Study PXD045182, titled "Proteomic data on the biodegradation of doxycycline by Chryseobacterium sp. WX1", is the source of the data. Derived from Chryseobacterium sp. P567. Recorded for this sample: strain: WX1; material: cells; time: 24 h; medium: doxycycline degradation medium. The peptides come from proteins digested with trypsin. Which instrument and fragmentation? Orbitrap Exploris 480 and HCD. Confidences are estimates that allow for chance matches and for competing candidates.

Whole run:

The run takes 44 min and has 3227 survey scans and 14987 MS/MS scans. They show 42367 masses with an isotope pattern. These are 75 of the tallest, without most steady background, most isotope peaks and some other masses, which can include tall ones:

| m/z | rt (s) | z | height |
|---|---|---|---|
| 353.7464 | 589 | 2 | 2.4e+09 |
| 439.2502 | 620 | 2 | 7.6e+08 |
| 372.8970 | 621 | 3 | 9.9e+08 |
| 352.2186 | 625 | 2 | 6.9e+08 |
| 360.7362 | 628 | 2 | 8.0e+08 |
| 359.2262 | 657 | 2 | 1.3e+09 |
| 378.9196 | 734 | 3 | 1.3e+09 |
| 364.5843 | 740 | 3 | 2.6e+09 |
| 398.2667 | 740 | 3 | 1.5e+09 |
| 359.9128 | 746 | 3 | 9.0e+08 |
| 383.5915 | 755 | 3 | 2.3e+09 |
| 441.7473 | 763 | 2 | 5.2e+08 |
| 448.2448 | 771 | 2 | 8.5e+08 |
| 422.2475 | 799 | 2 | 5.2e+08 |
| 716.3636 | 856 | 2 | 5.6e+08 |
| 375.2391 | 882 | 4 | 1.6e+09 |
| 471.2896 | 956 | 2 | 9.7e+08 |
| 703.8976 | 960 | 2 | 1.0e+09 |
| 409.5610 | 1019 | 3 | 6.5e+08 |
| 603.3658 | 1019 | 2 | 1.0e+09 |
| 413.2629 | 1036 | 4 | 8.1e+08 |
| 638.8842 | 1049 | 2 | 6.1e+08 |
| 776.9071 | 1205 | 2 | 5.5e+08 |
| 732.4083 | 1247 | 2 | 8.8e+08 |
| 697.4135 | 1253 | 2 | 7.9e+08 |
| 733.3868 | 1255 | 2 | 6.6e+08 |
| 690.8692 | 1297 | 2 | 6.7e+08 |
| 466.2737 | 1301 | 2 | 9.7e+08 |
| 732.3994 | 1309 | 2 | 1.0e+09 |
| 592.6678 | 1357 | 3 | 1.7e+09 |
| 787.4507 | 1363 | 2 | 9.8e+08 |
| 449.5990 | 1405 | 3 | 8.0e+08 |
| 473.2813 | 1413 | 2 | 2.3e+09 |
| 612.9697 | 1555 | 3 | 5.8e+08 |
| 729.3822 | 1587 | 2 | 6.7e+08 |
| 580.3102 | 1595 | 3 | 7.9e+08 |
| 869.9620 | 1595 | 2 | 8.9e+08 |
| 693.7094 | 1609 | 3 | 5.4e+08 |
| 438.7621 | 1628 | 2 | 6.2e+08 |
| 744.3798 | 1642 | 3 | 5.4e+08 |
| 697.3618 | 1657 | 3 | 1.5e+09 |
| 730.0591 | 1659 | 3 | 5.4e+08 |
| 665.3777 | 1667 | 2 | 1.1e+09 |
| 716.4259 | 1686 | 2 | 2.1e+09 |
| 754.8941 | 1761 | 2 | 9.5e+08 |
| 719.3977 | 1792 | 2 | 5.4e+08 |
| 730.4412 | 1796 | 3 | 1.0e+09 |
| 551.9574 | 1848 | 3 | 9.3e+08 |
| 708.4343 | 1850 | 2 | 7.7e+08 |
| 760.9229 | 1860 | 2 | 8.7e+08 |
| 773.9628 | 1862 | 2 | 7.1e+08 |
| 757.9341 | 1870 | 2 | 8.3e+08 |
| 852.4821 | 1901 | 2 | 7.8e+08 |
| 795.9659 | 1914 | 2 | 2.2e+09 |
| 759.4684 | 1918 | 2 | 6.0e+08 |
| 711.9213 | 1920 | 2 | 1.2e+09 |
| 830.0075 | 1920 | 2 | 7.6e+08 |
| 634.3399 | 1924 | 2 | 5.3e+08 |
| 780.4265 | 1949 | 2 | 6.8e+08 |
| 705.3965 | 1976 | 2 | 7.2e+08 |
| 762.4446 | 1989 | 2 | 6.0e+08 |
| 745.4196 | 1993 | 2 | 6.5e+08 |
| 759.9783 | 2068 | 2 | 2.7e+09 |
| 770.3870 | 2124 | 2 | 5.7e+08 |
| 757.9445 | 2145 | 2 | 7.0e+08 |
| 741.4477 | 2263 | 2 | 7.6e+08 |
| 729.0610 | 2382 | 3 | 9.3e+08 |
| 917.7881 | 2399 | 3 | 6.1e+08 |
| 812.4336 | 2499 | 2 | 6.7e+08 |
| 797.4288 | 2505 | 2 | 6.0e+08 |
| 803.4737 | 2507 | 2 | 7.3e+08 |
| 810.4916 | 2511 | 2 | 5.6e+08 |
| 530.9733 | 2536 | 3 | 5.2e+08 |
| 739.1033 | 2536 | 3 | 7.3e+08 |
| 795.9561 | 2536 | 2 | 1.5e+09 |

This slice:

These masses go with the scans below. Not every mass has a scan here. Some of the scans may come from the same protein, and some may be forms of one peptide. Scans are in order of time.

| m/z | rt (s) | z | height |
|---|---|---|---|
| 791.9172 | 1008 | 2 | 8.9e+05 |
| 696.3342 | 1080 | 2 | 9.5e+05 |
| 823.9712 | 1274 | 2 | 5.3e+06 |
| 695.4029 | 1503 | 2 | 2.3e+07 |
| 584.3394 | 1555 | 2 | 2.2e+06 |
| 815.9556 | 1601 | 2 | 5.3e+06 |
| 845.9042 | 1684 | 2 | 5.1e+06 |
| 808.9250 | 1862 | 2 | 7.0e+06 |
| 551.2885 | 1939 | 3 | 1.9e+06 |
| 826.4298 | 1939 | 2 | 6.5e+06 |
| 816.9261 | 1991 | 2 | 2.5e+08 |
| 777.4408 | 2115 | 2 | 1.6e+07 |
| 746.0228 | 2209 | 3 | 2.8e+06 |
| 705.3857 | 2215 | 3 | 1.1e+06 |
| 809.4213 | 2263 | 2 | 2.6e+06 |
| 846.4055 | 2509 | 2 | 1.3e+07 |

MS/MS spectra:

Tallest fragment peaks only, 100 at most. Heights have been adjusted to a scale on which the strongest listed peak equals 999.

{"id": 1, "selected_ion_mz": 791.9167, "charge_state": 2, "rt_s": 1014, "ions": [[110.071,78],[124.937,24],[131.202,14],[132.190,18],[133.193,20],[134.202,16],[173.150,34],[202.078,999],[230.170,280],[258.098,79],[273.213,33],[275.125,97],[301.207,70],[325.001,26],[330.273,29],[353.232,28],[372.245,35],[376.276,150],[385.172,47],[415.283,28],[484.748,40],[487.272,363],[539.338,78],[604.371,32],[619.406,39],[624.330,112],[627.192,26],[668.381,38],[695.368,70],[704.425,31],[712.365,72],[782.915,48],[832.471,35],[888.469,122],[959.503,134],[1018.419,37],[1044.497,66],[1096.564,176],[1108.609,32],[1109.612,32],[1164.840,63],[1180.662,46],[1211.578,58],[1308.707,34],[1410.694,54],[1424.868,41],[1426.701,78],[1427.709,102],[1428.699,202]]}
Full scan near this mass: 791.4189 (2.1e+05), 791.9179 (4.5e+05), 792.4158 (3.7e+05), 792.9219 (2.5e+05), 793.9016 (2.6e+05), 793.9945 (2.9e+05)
Top candidate: (tmt)-AADHAGYEYK(tmt)
ID confidence: very high, 99%
Fragment annotation:
y1 376.276
y2 539.338
y3 668.381
y5 888.469
y6 959.503
y7 1096.564
b1 301.207
b2 372.245
b3 487.272
b4 624.330
b5 695.368
b8 1044.497
a1 273.213
p-18(2+) 782.915
imm(H) 110.071
whole tag 230.170

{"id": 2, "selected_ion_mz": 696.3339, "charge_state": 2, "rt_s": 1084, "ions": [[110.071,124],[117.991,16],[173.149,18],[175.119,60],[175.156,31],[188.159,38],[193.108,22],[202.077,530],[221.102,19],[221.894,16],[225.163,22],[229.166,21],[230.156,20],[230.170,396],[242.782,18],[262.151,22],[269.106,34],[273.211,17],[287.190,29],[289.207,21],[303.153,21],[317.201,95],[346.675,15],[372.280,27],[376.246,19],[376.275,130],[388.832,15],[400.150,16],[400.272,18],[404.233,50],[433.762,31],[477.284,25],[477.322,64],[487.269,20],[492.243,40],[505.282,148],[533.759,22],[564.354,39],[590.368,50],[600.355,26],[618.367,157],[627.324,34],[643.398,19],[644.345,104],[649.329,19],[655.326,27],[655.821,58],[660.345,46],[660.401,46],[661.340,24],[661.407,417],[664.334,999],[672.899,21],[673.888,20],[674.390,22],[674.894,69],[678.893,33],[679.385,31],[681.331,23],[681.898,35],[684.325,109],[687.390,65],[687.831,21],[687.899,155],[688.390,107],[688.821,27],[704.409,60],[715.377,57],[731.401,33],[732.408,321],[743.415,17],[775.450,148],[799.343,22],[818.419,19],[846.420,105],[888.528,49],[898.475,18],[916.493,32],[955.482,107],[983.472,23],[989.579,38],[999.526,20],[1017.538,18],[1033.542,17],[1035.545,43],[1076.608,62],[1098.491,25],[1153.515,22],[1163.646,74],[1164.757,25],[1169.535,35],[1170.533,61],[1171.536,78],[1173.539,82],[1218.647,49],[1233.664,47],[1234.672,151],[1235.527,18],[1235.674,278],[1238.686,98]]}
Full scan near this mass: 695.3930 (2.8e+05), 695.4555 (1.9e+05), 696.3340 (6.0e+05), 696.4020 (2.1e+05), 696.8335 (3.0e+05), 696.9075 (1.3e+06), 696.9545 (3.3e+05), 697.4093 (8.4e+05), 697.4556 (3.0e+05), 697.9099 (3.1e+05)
Top candidate: (tmt)-GLEDAMHM(ox)SR
ID confidence: high, 90%
Fragment annotation:
y1 175.119
y2 262.151
b1 287.190
b2 400.272
b4 644.345
b5 715.377
b6 846.420
b7 983.472
b7(2+) 492.243
y6-64 684.325
y7-64 799.343
a2 372.280
a5 687.390
a6 818.419
a7 955.482
p-64(2+) 664.334
p-17(2+) 687.831
imm(H) 110.071
whole tag 230.170

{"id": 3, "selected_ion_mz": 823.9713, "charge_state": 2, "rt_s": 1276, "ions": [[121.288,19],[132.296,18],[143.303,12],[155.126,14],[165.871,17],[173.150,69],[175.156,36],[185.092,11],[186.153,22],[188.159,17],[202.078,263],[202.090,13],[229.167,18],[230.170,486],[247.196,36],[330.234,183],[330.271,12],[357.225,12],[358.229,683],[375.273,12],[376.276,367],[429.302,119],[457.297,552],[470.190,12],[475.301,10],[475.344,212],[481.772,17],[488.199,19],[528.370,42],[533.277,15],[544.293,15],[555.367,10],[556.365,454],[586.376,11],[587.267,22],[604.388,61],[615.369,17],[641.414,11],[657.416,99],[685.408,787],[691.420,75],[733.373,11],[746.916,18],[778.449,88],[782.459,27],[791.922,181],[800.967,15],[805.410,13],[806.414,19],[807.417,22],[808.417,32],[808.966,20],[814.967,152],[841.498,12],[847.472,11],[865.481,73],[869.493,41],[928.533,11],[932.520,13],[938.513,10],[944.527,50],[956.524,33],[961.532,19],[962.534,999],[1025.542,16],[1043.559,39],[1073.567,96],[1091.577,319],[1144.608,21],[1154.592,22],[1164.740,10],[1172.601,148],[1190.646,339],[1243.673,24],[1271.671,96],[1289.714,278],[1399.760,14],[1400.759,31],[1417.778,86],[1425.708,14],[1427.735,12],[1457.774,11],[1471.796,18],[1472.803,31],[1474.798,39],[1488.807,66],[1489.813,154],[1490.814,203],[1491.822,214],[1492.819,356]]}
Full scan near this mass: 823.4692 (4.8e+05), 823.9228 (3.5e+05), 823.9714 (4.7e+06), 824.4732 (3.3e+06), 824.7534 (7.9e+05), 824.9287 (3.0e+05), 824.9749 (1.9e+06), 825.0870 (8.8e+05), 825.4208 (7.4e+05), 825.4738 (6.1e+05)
Top candidate: (tmt)-QVVEPSSSEVK(tmt)
ID confidence: very high, 99%
Fragment annotation:
y1 376.276
y2 475.344
y3 604.388
y4 691.420
y5 778.449
y6 865.481
y7 962.534
y7(2+) 481.772
y8 1091.577
y9 1190.646
y10 1289.714
b1 358.229
b2 457.297
b3 556.365
b4 685.408
b5 782.459
b6 869.493
b7 956.524
b8 1043.559
b9 1172.601
b10 1271.671
y3-18 586.376
y6-18 847.472
y7-18 944.527
y8-18 1073.567
b7-18 938.513
b8-18 1025.542
b9-18 1154.592
a1 330.234
a2 429.302
a3 528.370
a4 657.416
a6 841.498
a7 928.533
a9 1144.608
a10 1243.673
p-18(2+) 814.967
internal PS 185.092
internal PSSSE 488.199
internal PSSSEV 587.267
whole tag 230.170

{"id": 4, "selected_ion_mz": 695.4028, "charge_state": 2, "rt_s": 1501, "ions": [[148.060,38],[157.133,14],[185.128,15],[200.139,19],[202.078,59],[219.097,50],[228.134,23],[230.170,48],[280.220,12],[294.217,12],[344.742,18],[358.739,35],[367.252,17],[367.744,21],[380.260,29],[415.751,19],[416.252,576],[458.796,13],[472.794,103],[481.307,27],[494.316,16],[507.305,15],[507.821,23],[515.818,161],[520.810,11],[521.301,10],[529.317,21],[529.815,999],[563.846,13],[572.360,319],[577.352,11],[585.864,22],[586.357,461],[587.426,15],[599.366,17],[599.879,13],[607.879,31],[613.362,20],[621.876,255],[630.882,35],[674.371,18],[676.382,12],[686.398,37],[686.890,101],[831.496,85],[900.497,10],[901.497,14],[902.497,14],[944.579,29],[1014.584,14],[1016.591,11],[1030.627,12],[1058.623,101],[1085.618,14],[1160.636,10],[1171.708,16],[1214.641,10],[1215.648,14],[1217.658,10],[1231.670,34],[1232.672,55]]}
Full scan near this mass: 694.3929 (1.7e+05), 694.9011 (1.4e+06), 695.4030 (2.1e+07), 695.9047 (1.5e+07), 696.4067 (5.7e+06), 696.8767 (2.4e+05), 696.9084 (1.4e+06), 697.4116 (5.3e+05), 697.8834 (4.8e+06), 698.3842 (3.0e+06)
Top candidate: (tmt)-K(tmt)EDINLAE
ID confidence: very high, 99%
Fragment annotation:
y1 148.060
y2 219.097
b1 587.426
b3 831.496
b4 944.579
b4(2+) 472.794
b5 1058.623
b5(2+) 529.815
b6 1171.708
b6(2+) 586.357
b7(2+) 621.876
b5-18(2+) 520.810
b5-17(2+) 521.301
b6-18(2+) 577.352
b7-17(2+) 613.362
a5 1030.627
p-18(2+) 686.398
p-17(2+) 686.890
internal LA-28 157.133
internal LA 185.128
internal IN-28 200.139
internal IN 228.134
whole tag 230.170

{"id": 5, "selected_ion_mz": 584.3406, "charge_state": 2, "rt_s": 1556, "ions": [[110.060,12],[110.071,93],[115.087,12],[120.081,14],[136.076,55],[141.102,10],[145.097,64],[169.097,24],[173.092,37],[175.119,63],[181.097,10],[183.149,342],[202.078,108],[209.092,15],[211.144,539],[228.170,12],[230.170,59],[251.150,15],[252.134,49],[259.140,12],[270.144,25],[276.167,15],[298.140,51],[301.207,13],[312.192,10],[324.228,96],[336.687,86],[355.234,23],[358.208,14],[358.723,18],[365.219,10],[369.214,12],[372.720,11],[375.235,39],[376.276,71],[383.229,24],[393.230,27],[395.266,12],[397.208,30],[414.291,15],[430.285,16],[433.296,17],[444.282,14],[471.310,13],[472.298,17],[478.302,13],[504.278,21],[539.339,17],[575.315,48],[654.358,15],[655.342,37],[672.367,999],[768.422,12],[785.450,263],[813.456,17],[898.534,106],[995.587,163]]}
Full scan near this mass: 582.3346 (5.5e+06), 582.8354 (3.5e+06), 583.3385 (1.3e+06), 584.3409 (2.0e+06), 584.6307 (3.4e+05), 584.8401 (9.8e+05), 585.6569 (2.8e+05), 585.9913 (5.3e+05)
Top candidate: ATPLLPAEVTR
ID confidence: very high, 99%
Fragment annotation:
y1 175.119
y2 276.167
y3 375.235
y4 504.278
y5 575.315
y6 672.367
y6(2+) 336.687
y7 785.450
y7(2+) 393.230
y8 898.534
y9 995.587
b2 173.092
b3 270.144
b4 383.229
y2-17 259.140
y3-17 358.208
y6-18 654.358
y6-17 655.342
y7-17 768.422
b3-18 252.134
b4-18 365.219
b5-18 478.302
a2 145.097
a4 355.234
internal PA-28 141.102
internal PA 169.097
internal PL-28 183.149
internal PL 211.144
internal PAE 298.140
internal TPL 312.192
internal PLL 324.228
internal LLPA 395.266
internal PAEV 397.208

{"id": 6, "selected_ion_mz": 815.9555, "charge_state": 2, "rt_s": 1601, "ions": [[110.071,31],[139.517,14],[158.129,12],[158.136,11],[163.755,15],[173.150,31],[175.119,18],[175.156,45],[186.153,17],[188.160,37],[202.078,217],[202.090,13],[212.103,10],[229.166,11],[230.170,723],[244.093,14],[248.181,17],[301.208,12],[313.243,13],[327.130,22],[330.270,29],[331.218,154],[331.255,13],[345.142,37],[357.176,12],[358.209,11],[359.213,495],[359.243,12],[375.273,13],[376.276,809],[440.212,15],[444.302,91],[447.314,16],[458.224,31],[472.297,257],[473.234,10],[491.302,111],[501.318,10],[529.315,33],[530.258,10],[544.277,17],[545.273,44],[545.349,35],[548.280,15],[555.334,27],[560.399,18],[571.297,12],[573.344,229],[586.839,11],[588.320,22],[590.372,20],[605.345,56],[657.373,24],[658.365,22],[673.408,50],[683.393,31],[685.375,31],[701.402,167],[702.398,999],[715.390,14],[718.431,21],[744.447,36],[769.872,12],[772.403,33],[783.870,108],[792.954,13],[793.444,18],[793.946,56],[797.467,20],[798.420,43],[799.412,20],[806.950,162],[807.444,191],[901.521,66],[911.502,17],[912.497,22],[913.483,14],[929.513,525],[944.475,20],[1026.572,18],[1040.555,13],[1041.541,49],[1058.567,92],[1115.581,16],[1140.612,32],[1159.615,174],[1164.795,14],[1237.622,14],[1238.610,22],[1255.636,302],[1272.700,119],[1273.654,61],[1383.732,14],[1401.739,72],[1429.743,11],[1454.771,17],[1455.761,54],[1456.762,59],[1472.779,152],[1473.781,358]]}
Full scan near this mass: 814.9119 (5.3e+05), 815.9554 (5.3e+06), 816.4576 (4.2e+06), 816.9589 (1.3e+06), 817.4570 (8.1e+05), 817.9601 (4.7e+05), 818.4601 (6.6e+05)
Top candidate: (tmt)-ELTQDLPNDK(tmt)
ID confidence: very high, 99%
Fragment annotation:
y1 376.276
y2 491.302
y3 605.345
y4 702.398
y7 1058.567
y8 1159.615
y9 1272.700
b1 359.213
b2 472.297
b3 573.344
b4 701.402
b6 929.513
b7 1026.572
b8 1140.612
b9 1255.636
y3-17 588.320
y4-17 685.375
y5-18 797.467
y6-17 913.483
y7-18 1040.555
y7-17 1041.541
b3-18 555.334
b4-18 683.393
b5-18 798.420
b6-18 911.502
b9-18 1237.622
b9-17 1238.610
a1 331.218
a2 444.302
a3 545.349
a4 673.408
a6 901.521
p-18(2+) 806.950
p-17(2+) 807.444
internal PN 212.103
internal QD 244.093
internal PND 327.130
internal TQD 345.142
internal QDL 357.176
internal DLPN 440.212
internal LTQD 458.224
whole tag 230.170

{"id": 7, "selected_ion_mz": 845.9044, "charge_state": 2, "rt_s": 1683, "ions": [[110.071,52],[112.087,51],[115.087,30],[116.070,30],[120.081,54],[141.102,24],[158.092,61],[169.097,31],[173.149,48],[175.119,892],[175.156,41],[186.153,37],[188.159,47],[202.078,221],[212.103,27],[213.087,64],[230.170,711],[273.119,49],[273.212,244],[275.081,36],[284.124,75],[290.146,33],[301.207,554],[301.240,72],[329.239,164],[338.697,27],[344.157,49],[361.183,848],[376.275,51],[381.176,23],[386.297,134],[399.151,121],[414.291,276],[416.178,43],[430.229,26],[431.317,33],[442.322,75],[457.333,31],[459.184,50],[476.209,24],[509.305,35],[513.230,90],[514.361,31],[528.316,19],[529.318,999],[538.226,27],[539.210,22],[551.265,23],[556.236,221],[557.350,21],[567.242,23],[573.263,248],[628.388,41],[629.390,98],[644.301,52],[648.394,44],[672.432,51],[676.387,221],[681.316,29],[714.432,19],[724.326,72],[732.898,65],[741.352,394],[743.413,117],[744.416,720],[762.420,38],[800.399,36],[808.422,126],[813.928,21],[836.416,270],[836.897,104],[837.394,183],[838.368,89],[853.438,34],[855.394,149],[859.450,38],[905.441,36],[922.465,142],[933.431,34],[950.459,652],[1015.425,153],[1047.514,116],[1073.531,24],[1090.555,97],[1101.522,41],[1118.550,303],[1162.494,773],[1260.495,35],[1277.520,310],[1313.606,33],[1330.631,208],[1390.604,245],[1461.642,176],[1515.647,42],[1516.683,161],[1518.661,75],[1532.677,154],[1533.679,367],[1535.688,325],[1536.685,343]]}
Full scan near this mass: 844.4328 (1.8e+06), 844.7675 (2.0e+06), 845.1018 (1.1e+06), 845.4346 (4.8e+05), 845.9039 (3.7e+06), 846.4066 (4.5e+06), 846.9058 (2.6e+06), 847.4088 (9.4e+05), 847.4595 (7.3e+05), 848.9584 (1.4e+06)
Top candidate: (tmt)-AIDFC(cam)NPAPDADR
ID confidence: very high, 99%
Fragment annotation:
y1 175.119
y2 290.146
y3 361.183
y4 476.209
y5 573.263
y6 644.301
y7 741.352
y8 855.394
y9 1015.425
y10 1162.494
y11 1277.520
y12 1390.604
b1 301.207
b2 414.291
b3 529.318
b4 676.387
b5 836.416
b6 950.459
b7 1047.514
b8 1118.550
b10 1330.631
b12 1516.683
y1-17 158.092
y2-17 273.119
y3-17 344.157
y4-17 459.184
y5-17 556.236
y7-17 724.326
y8-17 838.368
y11-17 1260.495
b6-17 933.431
b8-17 1101.522
b10-17 1313.606
a1 273.212
a2 386.297
a4 648.394
a5 808.422
a6 922.465
a8 1090.555
p-18(2+) 836.897
p-17(2+) 837.394
internal PA-28 141.102
internal PA 169.097
internal NP 212.103
internal PD 213.087
internal C(cam)N 275.081
internal APD 284.124
internal PAPD 381.176
internal PDAD 399.151
internal PAPDAD 567.242
imm(R-17) 112.087
imm(F) 120.081
whole tag 230.170

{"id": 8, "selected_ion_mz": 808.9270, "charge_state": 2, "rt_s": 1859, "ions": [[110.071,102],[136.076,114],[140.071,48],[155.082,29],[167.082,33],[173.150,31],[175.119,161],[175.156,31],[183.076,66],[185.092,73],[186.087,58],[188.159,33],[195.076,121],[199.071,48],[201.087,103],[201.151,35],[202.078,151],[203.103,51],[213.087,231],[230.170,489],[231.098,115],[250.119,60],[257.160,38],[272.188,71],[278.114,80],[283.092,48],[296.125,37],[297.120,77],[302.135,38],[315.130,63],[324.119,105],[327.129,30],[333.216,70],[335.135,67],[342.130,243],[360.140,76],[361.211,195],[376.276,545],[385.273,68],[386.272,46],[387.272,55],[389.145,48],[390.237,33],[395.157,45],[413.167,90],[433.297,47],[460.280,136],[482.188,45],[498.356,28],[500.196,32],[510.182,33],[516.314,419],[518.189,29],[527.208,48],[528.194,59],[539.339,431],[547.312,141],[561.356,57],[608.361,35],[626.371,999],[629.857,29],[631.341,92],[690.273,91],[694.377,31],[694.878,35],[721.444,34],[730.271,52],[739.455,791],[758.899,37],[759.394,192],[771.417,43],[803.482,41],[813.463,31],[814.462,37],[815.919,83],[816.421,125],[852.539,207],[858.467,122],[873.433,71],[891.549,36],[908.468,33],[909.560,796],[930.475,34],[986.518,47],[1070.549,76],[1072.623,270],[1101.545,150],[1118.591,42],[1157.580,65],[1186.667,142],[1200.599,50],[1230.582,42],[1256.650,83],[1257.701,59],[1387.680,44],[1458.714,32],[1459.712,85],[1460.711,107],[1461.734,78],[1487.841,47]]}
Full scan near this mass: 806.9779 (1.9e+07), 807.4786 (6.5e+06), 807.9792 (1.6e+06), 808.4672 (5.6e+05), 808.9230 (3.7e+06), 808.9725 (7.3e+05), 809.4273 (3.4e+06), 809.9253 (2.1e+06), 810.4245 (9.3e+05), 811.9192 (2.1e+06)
Top candidate: (tmt)-MVSPDNLDELVR
ID confidence: very high, 99%
Fragment annotation:
y1 175.119
y3 387.272
y4 516.314
y5 631.341
y7 858.467
y9 1070.549
y10 1157.580
y11 1256.650
b1 361.211
b2 460.280
b3 547.312
b5 759.394
b6 873.433
b7 986.518
b8 1101.545
b9 1230.582
y2-17 257.160
a1 333.216
whole tag 230.170

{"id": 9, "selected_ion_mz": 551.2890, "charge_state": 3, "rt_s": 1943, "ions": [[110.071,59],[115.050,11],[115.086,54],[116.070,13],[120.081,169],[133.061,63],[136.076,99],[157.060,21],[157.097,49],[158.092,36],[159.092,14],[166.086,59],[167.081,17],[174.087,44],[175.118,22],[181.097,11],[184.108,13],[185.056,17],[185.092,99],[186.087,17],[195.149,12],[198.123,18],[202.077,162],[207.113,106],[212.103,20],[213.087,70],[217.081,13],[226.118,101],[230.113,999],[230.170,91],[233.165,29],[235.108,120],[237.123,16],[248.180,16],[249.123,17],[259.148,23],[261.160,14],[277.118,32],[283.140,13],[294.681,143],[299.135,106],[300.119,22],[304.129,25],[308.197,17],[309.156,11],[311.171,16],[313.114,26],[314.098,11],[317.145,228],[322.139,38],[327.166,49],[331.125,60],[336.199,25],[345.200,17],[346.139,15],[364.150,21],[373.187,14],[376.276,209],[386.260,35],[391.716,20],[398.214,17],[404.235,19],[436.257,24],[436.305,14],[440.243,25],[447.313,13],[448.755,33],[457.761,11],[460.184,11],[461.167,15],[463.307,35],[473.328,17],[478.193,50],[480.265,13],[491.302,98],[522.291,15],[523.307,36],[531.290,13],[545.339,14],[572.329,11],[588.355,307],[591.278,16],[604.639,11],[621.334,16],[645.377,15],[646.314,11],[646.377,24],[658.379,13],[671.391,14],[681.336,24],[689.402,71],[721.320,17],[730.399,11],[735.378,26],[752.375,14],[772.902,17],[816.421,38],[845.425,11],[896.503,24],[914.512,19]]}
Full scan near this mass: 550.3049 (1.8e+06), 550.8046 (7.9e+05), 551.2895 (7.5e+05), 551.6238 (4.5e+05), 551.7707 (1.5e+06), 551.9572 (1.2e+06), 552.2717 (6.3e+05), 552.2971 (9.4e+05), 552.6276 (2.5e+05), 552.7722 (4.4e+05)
Top candidate: NSEFIFPQTPDK(tmt)
ID confidence: very high, 99%
Fragment annotation:
y1 376.276
y2 491.302
y3 588.355
y3(2+) 294.681
y4 689.402
y6 914.512
y6(2+) 457.761
y7(2+) 531.290
b3 331.125
b4 478.193
b5 591.278
y4-18 671.391
y4-18(2+) 336.199
y6-18 896.503
y6-18(2+) 448.755
y7-18(2+) 522.291
b2-17 185.056
b3-18 313.114
b3-17 314.098
b4-18 460.184
b4-17 461.167
b6-17 721.320
a2 174.087
internal PQT-18 309.156
internal PQT 327.166
internal SEF-18 346.139
internal SEF 364.150
internal FPQ 373.187
imm(F) 120.081
whole tag 230.170

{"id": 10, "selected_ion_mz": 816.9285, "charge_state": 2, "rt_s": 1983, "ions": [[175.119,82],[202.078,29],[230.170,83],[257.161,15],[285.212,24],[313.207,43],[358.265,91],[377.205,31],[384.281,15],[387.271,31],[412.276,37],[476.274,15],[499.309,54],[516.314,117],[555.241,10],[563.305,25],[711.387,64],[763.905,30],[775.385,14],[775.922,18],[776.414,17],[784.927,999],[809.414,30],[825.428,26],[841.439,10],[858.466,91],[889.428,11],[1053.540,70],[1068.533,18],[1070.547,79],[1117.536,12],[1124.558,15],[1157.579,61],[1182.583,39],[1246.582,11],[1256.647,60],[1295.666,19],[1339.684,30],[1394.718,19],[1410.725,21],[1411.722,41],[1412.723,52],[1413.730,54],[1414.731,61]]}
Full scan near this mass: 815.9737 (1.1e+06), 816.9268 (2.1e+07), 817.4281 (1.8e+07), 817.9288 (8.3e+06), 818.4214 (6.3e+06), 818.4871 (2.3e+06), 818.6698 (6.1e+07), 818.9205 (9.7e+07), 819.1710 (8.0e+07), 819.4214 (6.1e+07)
Against scan 8, the neutral mass is about 16.00 Da heavier. The peaks in common include scan 8's y1, y3, y4, y7, y9, y10 and y11. Moved by the same mass: that scan's b1 to 377.205, b2 to 476.274, b3 to 563.305, b5 to 775.385, b6 to 889.428.
Top candidate: (tmt)-M(ox)VSPDNLDELVR
ID confidence: very high, 99%
Fragment annotation:
y1 175.119
y3 387.271
y4 516.314
y7 858.466
y9 1070.547
y10 1157.579
y11 1256.647
b1 377.205
b2 476.274
b3 563.305
b5 775.385
b6 889.428
b8 1117.536
b9 1246.582
y2-17 257.161
y7-17 841.439
b2-64 412.276
b3-64 499.309
b5-64 711.387
b6-64 825.428
b8-64 1053.540
b9-64 1182.583
b10-64 1295.666
p-64(2+) 784.927
internal PDNLD 555.241
whole tag 230.170

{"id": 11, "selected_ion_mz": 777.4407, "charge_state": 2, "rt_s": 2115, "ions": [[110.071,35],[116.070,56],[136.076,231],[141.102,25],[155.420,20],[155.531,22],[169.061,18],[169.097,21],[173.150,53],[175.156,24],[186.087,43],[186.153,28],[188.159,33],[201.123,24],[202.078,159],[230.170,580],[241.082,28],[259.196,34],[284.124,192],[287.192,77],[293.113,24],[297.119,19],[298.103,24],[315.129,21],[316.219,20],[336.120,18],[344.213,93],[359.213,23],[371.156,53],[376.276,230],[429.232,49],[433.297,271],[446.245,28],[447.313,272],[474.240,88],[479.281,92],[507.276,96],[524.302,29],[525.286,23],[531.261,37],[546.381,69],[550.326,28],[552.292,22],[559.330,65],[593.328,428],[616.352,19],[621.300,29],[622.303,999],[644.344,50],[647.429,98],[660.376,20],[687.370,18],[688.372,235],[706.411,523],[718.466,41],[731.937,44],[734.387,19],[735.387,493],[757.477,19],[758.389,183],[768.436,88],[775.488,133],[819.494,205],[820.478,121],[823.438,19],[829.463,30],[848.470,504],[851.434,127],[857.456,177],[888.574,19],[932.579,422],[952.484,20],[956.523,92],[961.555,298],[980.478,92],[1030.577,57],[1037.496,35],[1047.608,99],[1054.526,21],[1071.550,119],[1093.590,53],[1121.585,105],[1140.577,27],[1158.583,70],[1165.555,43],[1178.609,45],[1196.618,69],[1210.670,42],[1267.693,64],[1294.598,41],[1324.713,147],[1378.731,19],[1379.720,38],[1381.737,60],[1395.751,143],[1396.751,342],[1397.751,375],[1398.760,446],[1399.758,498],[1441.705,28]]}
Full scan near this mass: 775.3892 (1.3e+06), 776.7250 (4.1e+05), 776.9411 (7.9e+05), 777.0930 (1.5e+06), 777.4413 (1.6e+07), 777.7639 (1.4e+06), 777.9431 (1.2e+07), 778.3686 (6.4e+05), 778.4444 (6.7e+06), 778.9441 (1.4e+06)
Top candidate: (tmt)-GGYDLILC(cam)GK(tmt)
ID confidence: very high, 99%
Fragment annotation:
y1 376.276
y2 433.297
y3 593.328
y4 706.411
y5 819.494
y6 932.579
y7 1047.608
y7(2+) 524.302
y8 1210.670
y9 1267.693
b1 287.192
b2 344.213
b3 507.276
b4 622.303
b5 735.387
b6 848.470
b7 961.555
b8 1121.585
b9 1178.609
y7-17 1030.577
a1 259.196
a2 316.219
a3 479.281
a6 820.478
a8 1093.590
p-18(2+) 768.436
internal GYD 336.120
imm(Y) 136.076
whole tag 230.170

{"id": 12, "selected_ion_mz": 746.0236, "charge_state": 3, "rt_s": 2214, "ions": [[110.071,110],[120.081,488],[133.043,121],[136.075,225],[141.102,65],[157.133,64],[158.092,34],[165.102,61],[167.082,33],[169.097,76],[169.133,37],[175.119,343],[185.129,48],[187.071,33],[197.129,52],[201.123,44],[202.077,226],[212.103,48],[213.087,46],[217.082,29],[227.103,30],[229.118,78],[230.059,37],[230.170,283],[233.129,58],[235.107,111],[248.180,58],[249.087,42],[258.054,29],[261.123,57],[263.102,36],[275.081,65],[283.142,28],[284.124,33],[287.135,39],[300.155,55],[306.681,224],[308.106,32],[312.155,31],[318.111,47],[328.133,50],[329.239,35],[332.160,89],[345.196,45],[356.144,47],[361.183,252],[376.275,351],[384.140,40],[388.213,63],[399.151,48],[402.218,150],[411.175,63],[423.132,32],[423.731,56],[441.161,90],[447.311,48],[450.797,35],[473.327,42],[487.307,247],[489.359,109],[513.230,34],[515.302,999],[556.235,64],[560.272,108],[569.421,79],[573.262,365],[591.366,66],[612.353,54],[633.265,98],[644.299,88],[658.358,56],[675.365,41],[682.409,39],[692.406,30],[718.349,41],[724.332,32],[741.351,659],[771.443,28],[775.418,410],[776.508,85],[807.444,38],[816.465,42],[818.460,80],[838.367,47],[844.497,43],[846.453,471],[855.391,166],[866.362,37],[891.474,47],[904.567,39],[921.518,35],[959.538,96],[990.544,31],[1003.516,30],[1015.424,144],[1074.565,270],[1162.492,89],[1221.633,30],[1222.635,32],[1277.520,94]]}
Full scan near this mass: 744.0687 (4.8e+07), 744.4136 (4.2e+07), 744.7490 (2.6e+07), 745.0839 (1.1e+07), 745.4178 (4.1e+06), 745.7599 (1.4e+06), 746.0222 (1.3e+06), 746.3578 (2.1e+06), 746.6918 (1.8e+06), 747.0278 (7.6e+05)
Compared with scan 7, this peptide measures about 545.25 Da heavier. Recurring here: scan 7's y3, y5, y6, y7, y8, y9, y10 and y11. Moved by the same mass: scan 7's b1 to 846.453 (b6 here), b2 to 959.538 (b7 here), b3 to 1074.565 (b8 here), b4 to 1221.633 (b9 here).
Top candidate: (tmt)-DGIPYAIDFC(cam)NPAPDADR
ID confidence: very high, 99%
Fragment annotation:
y1 175.119
y3 361.183
y5 573.262
y5(2+) 287.135
y6 644.299
y7 741.351
y8 855.391
y9 1015.424
y10 1162.492
y11 1277.520
b1 345.196
b2 402.218
b3 515.302
b4 612.353
b5 775.418
b6 846.453
b7 959.538
b8 1074.565
b9 1221.633
y1-17 158.092
y5-17 556.235
y8-17 838.367
a3 487.307
a6 818.460
internal PA-28 141.102
internal AI-28 157.133
internal PA 169.097
internal AI 185.129
internal DA 187.071
internal ID-28 201.123
internal NP 212.103
internal PD 213.087
internal ID 229.118
internal PY-28 233.129
internal YA 235.107
internal PY 261.123
internal DF 263.102
internal C(cam)N 275.081
internal NPA 283.142
internal APD 284.124
internal AID 300.155
internal FC(cam) 308.106
internal PYA 332.160
internal PDAD 399.151
internal DFC(cam) 423.132
internal PYAID 560.272
imm(F) 120.081
imm(C(cam)) 133.043
imm(Y) 136.075
whole tag 230.170
b9+i 1222.635

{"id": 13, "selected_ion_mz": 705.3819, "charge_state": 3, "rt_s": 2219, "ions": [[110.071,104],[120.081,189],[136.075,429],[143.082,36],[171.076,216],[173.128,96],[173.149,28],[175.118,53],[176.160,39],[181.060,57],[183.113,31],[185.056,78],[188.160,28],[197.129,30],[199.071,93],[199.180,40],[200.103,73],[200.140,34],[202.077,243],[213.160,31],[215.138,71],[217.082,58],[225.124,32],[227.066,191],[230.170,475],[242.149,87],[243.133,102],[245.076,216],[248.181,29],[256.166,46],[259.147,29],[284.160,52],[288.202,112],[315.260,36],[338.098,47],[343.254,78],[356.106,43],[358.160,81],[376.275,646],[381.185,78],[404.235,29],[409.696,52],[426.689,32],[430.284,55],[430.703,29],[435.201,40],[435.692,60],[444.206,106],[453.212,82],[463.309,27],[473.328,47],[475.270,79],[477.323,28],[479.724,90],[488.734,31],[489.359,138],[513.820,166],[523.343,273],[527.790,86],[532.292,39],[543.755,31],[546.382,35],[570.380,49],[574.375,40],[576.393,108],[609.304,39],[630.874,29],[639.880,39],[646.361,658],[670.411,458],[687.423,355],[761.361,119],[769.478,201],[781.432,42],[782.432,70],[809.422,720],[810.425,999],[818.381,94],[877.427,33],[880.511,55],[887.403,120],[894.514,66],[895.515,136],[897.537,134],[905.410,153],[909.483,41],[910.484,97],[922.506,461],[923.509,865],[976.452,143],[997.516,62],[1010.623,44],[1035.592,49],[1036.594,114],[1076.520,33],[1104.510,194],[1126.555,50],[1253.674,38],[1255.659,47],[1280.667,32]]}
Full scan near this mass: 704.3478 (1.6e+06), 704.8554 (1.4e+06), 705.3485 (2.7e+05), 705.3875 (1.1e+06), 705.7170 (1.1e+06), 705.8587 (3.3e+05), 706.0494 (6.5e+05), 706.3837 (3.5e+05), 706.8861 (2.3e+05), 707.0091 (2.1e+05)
Top candidate: (tmt)-SSAGNDGSAQIQVFFK(tmt)
ID confidence: very high, 99%
Fragment annotation:
y1 376.275
y2 523.343
y3 670.411
y4 769.478
y5 897.537
y6 1010.623
b2 404.235
b3 475.270
b4 532.292
b6 761.361
b7 818.381
b8 905.410
b9 976.452
b10 1104.510
y5-17 880.511
b8-18 887.403
a10 1076.520
imm(F) 120.081
whole tag 230.170

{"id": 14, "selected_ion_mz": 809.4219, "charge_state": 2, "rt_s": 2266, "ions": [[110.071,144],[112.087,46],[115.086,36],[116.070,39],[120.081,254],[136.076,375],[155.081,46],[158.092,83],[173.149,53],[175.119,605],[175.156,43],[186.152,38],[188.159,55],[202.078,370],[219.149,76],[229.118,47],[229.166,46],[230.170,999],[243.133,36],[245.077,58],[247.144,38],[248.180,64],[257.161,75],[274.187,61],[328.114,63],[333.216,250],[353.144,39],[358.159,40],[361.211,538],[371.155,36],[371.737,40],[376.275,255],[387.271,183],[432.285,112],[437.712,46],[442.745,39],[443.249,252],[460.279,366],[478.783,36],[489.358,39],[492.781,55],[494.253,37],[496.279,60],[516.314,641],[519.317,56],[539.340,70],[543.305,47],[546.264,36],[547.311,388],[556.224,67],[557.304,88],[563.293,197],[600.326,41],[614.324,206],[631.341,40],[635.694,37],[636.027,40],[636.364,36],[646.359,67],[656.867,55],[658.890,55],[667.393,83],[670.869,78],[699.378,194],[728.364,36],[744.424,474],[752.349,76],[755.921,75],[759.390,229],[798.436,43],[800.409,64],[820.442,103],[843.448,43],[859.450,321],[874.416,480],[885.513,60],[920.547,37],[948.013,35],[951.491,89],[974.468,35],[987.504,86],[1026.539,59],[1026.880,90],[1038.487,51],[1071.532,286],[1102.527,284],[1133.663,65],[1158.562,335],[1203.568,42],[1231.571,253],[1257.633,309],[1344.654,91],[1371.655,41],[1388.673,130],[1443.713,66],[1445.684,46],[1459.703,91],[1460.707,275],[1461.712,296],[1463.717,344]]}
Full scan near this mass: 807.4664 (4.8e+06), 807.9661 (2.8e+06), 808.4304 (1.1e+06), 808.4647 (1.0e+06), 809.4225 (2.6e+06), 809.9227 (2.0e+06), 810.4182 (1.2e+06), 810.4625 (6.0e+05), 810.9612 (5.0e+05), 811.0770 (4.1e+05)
Compared with scan 8, the neutral mass is about 0.99 Da heavier. The peaks in common include that scan's b1, b2, b3, b5, y1, y3, y4 and y5. Moved by the same mass: that scan's b6 to 874.416, b7 to 987.504, b8 to 1102.527, b9 to 1231.571, y7 to 859.450.
Top candidate: (tmt)-MVSPDN(deam)LDELVR
ID confidence: very high, 99%
Fragment annotation:
y1 175.119
y2 274.187
y3 387.271
y4 516.314
y5 631.341
y6 744.424
y7 859.450
y9 1071.532
y10 1158.562
y11 1257.633
b1 361.211
b2 460.279
b3 547.311
b5 759.390
b6 874.416
b7 987.504
b8 1102.527
b9 1231.571
b10 1344.654
b11 1443.713
y1-17 158.092
y2-17 257.161
a1 333.216
a2 432.285
a3 519.317
a9 1203.568
p-18(2+) 800.409
internal N(deam)L 229.118
internal EL 243.133
internal DE 245.077
internal PDN(deam) 328.114
internal LDE 358.159
internal PDN(deam)LD 556.224
imm(R-17) 112.087
whole tag 230.170

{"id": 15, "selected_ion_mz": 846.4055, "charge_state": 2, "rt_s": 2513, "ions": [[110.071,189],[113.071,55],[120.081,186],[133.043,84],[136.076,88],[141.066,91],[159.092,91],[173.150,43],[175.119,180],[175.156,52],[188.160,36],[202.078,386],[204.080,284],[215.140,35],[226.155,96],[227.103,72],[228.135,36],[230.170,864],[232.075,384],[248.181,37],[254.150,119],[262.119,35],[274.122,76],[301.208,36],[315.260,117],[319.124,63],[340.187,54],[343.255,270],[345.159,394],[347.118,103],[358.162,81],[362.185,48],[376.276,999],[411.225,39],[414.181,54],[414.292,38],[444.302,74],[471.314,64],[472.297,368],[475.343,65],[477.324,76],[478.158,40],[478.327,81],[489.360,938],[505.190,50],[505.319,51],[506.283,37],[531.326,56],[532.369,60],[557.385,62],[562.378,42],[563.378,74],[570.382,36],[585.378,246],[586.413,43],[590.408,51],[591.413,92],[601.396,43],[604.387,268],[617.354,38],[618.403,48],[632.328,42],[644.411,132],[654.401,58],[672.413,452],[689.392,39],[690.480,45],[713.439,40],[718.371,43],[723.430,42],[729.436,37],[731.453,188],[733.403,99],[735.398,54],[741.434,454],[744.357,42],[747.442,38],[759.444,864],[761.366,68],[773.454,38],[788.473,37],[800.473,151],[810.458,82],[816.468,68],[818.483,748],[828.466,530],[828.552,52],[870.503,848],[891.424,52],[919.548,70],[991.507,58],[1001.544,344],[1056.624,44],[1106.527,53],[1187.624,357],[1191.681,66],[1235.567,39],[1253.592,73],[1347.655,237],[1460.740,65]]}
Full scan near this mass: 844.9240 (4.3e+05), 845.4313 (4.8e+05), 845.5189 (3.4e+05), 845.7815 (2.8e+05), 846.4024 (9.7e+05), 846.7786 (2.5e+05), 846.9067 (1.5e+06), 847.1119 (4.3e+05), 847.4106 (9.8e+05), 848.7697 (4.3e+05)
Top candidate: C(cam)ALC(cam)WMPEIATLAR
ID confidence: very high, 99%
Fragment annotation:
y1 175.119
y5 531.326
y6 644.411
y7 773.454
y8 870.503
y9 1001.544
y10 1187.624
y11 1347.655
y12 1460.740
b2 232.075
b3 345.159
b4 505.190
a1 133.043
a2 204.080
internal PEI 340.187
internal PEIA 411.225
internal C(cam)WM 478.158
imm(W) 159.092

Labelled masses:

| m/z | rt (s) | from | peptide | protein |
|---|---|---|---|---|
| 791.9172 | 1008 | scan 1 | (tmt)-AADHAGYEYK(tmt) | rpiB |
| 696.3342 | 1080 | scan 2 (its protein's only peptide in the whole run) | (tmt)-GLEDAMHM(ox)SR | Phosphohistidine phosphatase (A0A411DPG1) (rests on one peptide) |
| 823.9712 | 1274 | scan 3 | (tmt)-QVVEPSSSEVK(tmt) | Electron transfer flavoprotein subunit beta (A0A411DIA4) |
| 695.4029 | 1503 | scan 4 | (tmt)-K(tmt)EDINLAE | Efflux RND transporter permease subunit (A0A411DTR5) |
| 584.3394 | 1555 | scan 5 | ATPLLPAEVTR | Efflux RND transporter permease subunit (A0A411DTR5) |
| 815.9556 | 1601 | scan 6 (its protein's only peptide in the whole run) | (tmt)-ELTQDLPNDK(tmt) | a variant or close relative of 3'-5' exonuclease (A0A1Z3W5R7) (rests on one peptide) |
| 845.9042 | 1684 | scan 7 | (tmt)-AIDFC(cam)NPAPDADR | ATP-grasp domain-containing protein (A0A411DL99) |
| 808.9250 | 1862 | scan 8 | (tmt)-MVSPDNLDELVR | Electron transfer flavoprotein subunit beta (A0A411DIA4) |
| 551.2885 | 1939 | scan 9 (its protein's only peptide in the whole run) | NSEFIFPQTPDK(tmt) | Uncharacterized protein (A0A411DT24) (rests on one peptide) |
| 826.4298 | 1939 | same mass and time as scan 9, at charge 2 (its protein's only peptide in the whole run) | NSEFIFPQTPDK(tmt) | Uncharacterized protein (A0A411DT24) (rests on one peptide) |
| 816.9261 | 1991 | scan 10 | (tmt)-M(ox)VSPDNLDELVR | Electron transfer flavoprotein subunit beta (A0A411DIA4) |
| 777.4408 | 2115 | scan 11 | (tmt)-GGYDLILC(cam)GK(tmt) | Electron transfer flavoprotein subunit beta (A0A411DIA4) |
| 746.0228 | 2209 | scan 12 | (tmt)-DGIPYAIDFC(cam)NPAPDADR | ATP-grasp domain-containing protein (A0A411DL99) |
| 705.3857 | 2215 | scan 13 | (tmt)-SSAGNDGSAQIQVFFK(tmt) | Efflux RND transporter permease subunit (A0A411DTR5) |
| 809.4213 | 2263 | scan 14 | (tmt)-MVSPDN(deam)LDELVR | Electron transfer flavoprotein subunit beta (A0A411DIA4) |
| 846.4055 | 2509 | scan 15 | C(cam)ALC(cam)WMPEIATLAR | rpiB |

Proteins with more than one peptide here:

- Scans 1 and 15: 2 peptides of Ribose 5-phosphate isomerase B (rpiB, A0AAD0YU03, Chryseobacterium indologenes). These scans cover residues 8-17 and 84-97 of its 144 residues.
- Scans 3, 8, 10, 11 and 14: 3 peptides of Electron transfer flavoprotein subunit beta (EU348_02610, A0A411DIA4, Chryseobacterium indologenes). These scans cover residues 106-115, 201-211 and 228-239 of its 248 residues.
- Scans 4, 5 and 13: 3 peptides of Efflux RND transporter permease subunit (EU348_22145, A0A411DTR5, Chryseobacterium indologenes). These scans cover residues 80-95, 114-124 and 1041-1048 of its 1048 residues.
- Scans 7 and 12: 2 peptides of ATP-grasp domain-containing protein (EU348_07500, A0A411DL99, Chryseobacterium indologenes). These scans cover residues 256-273 of its 317 residues.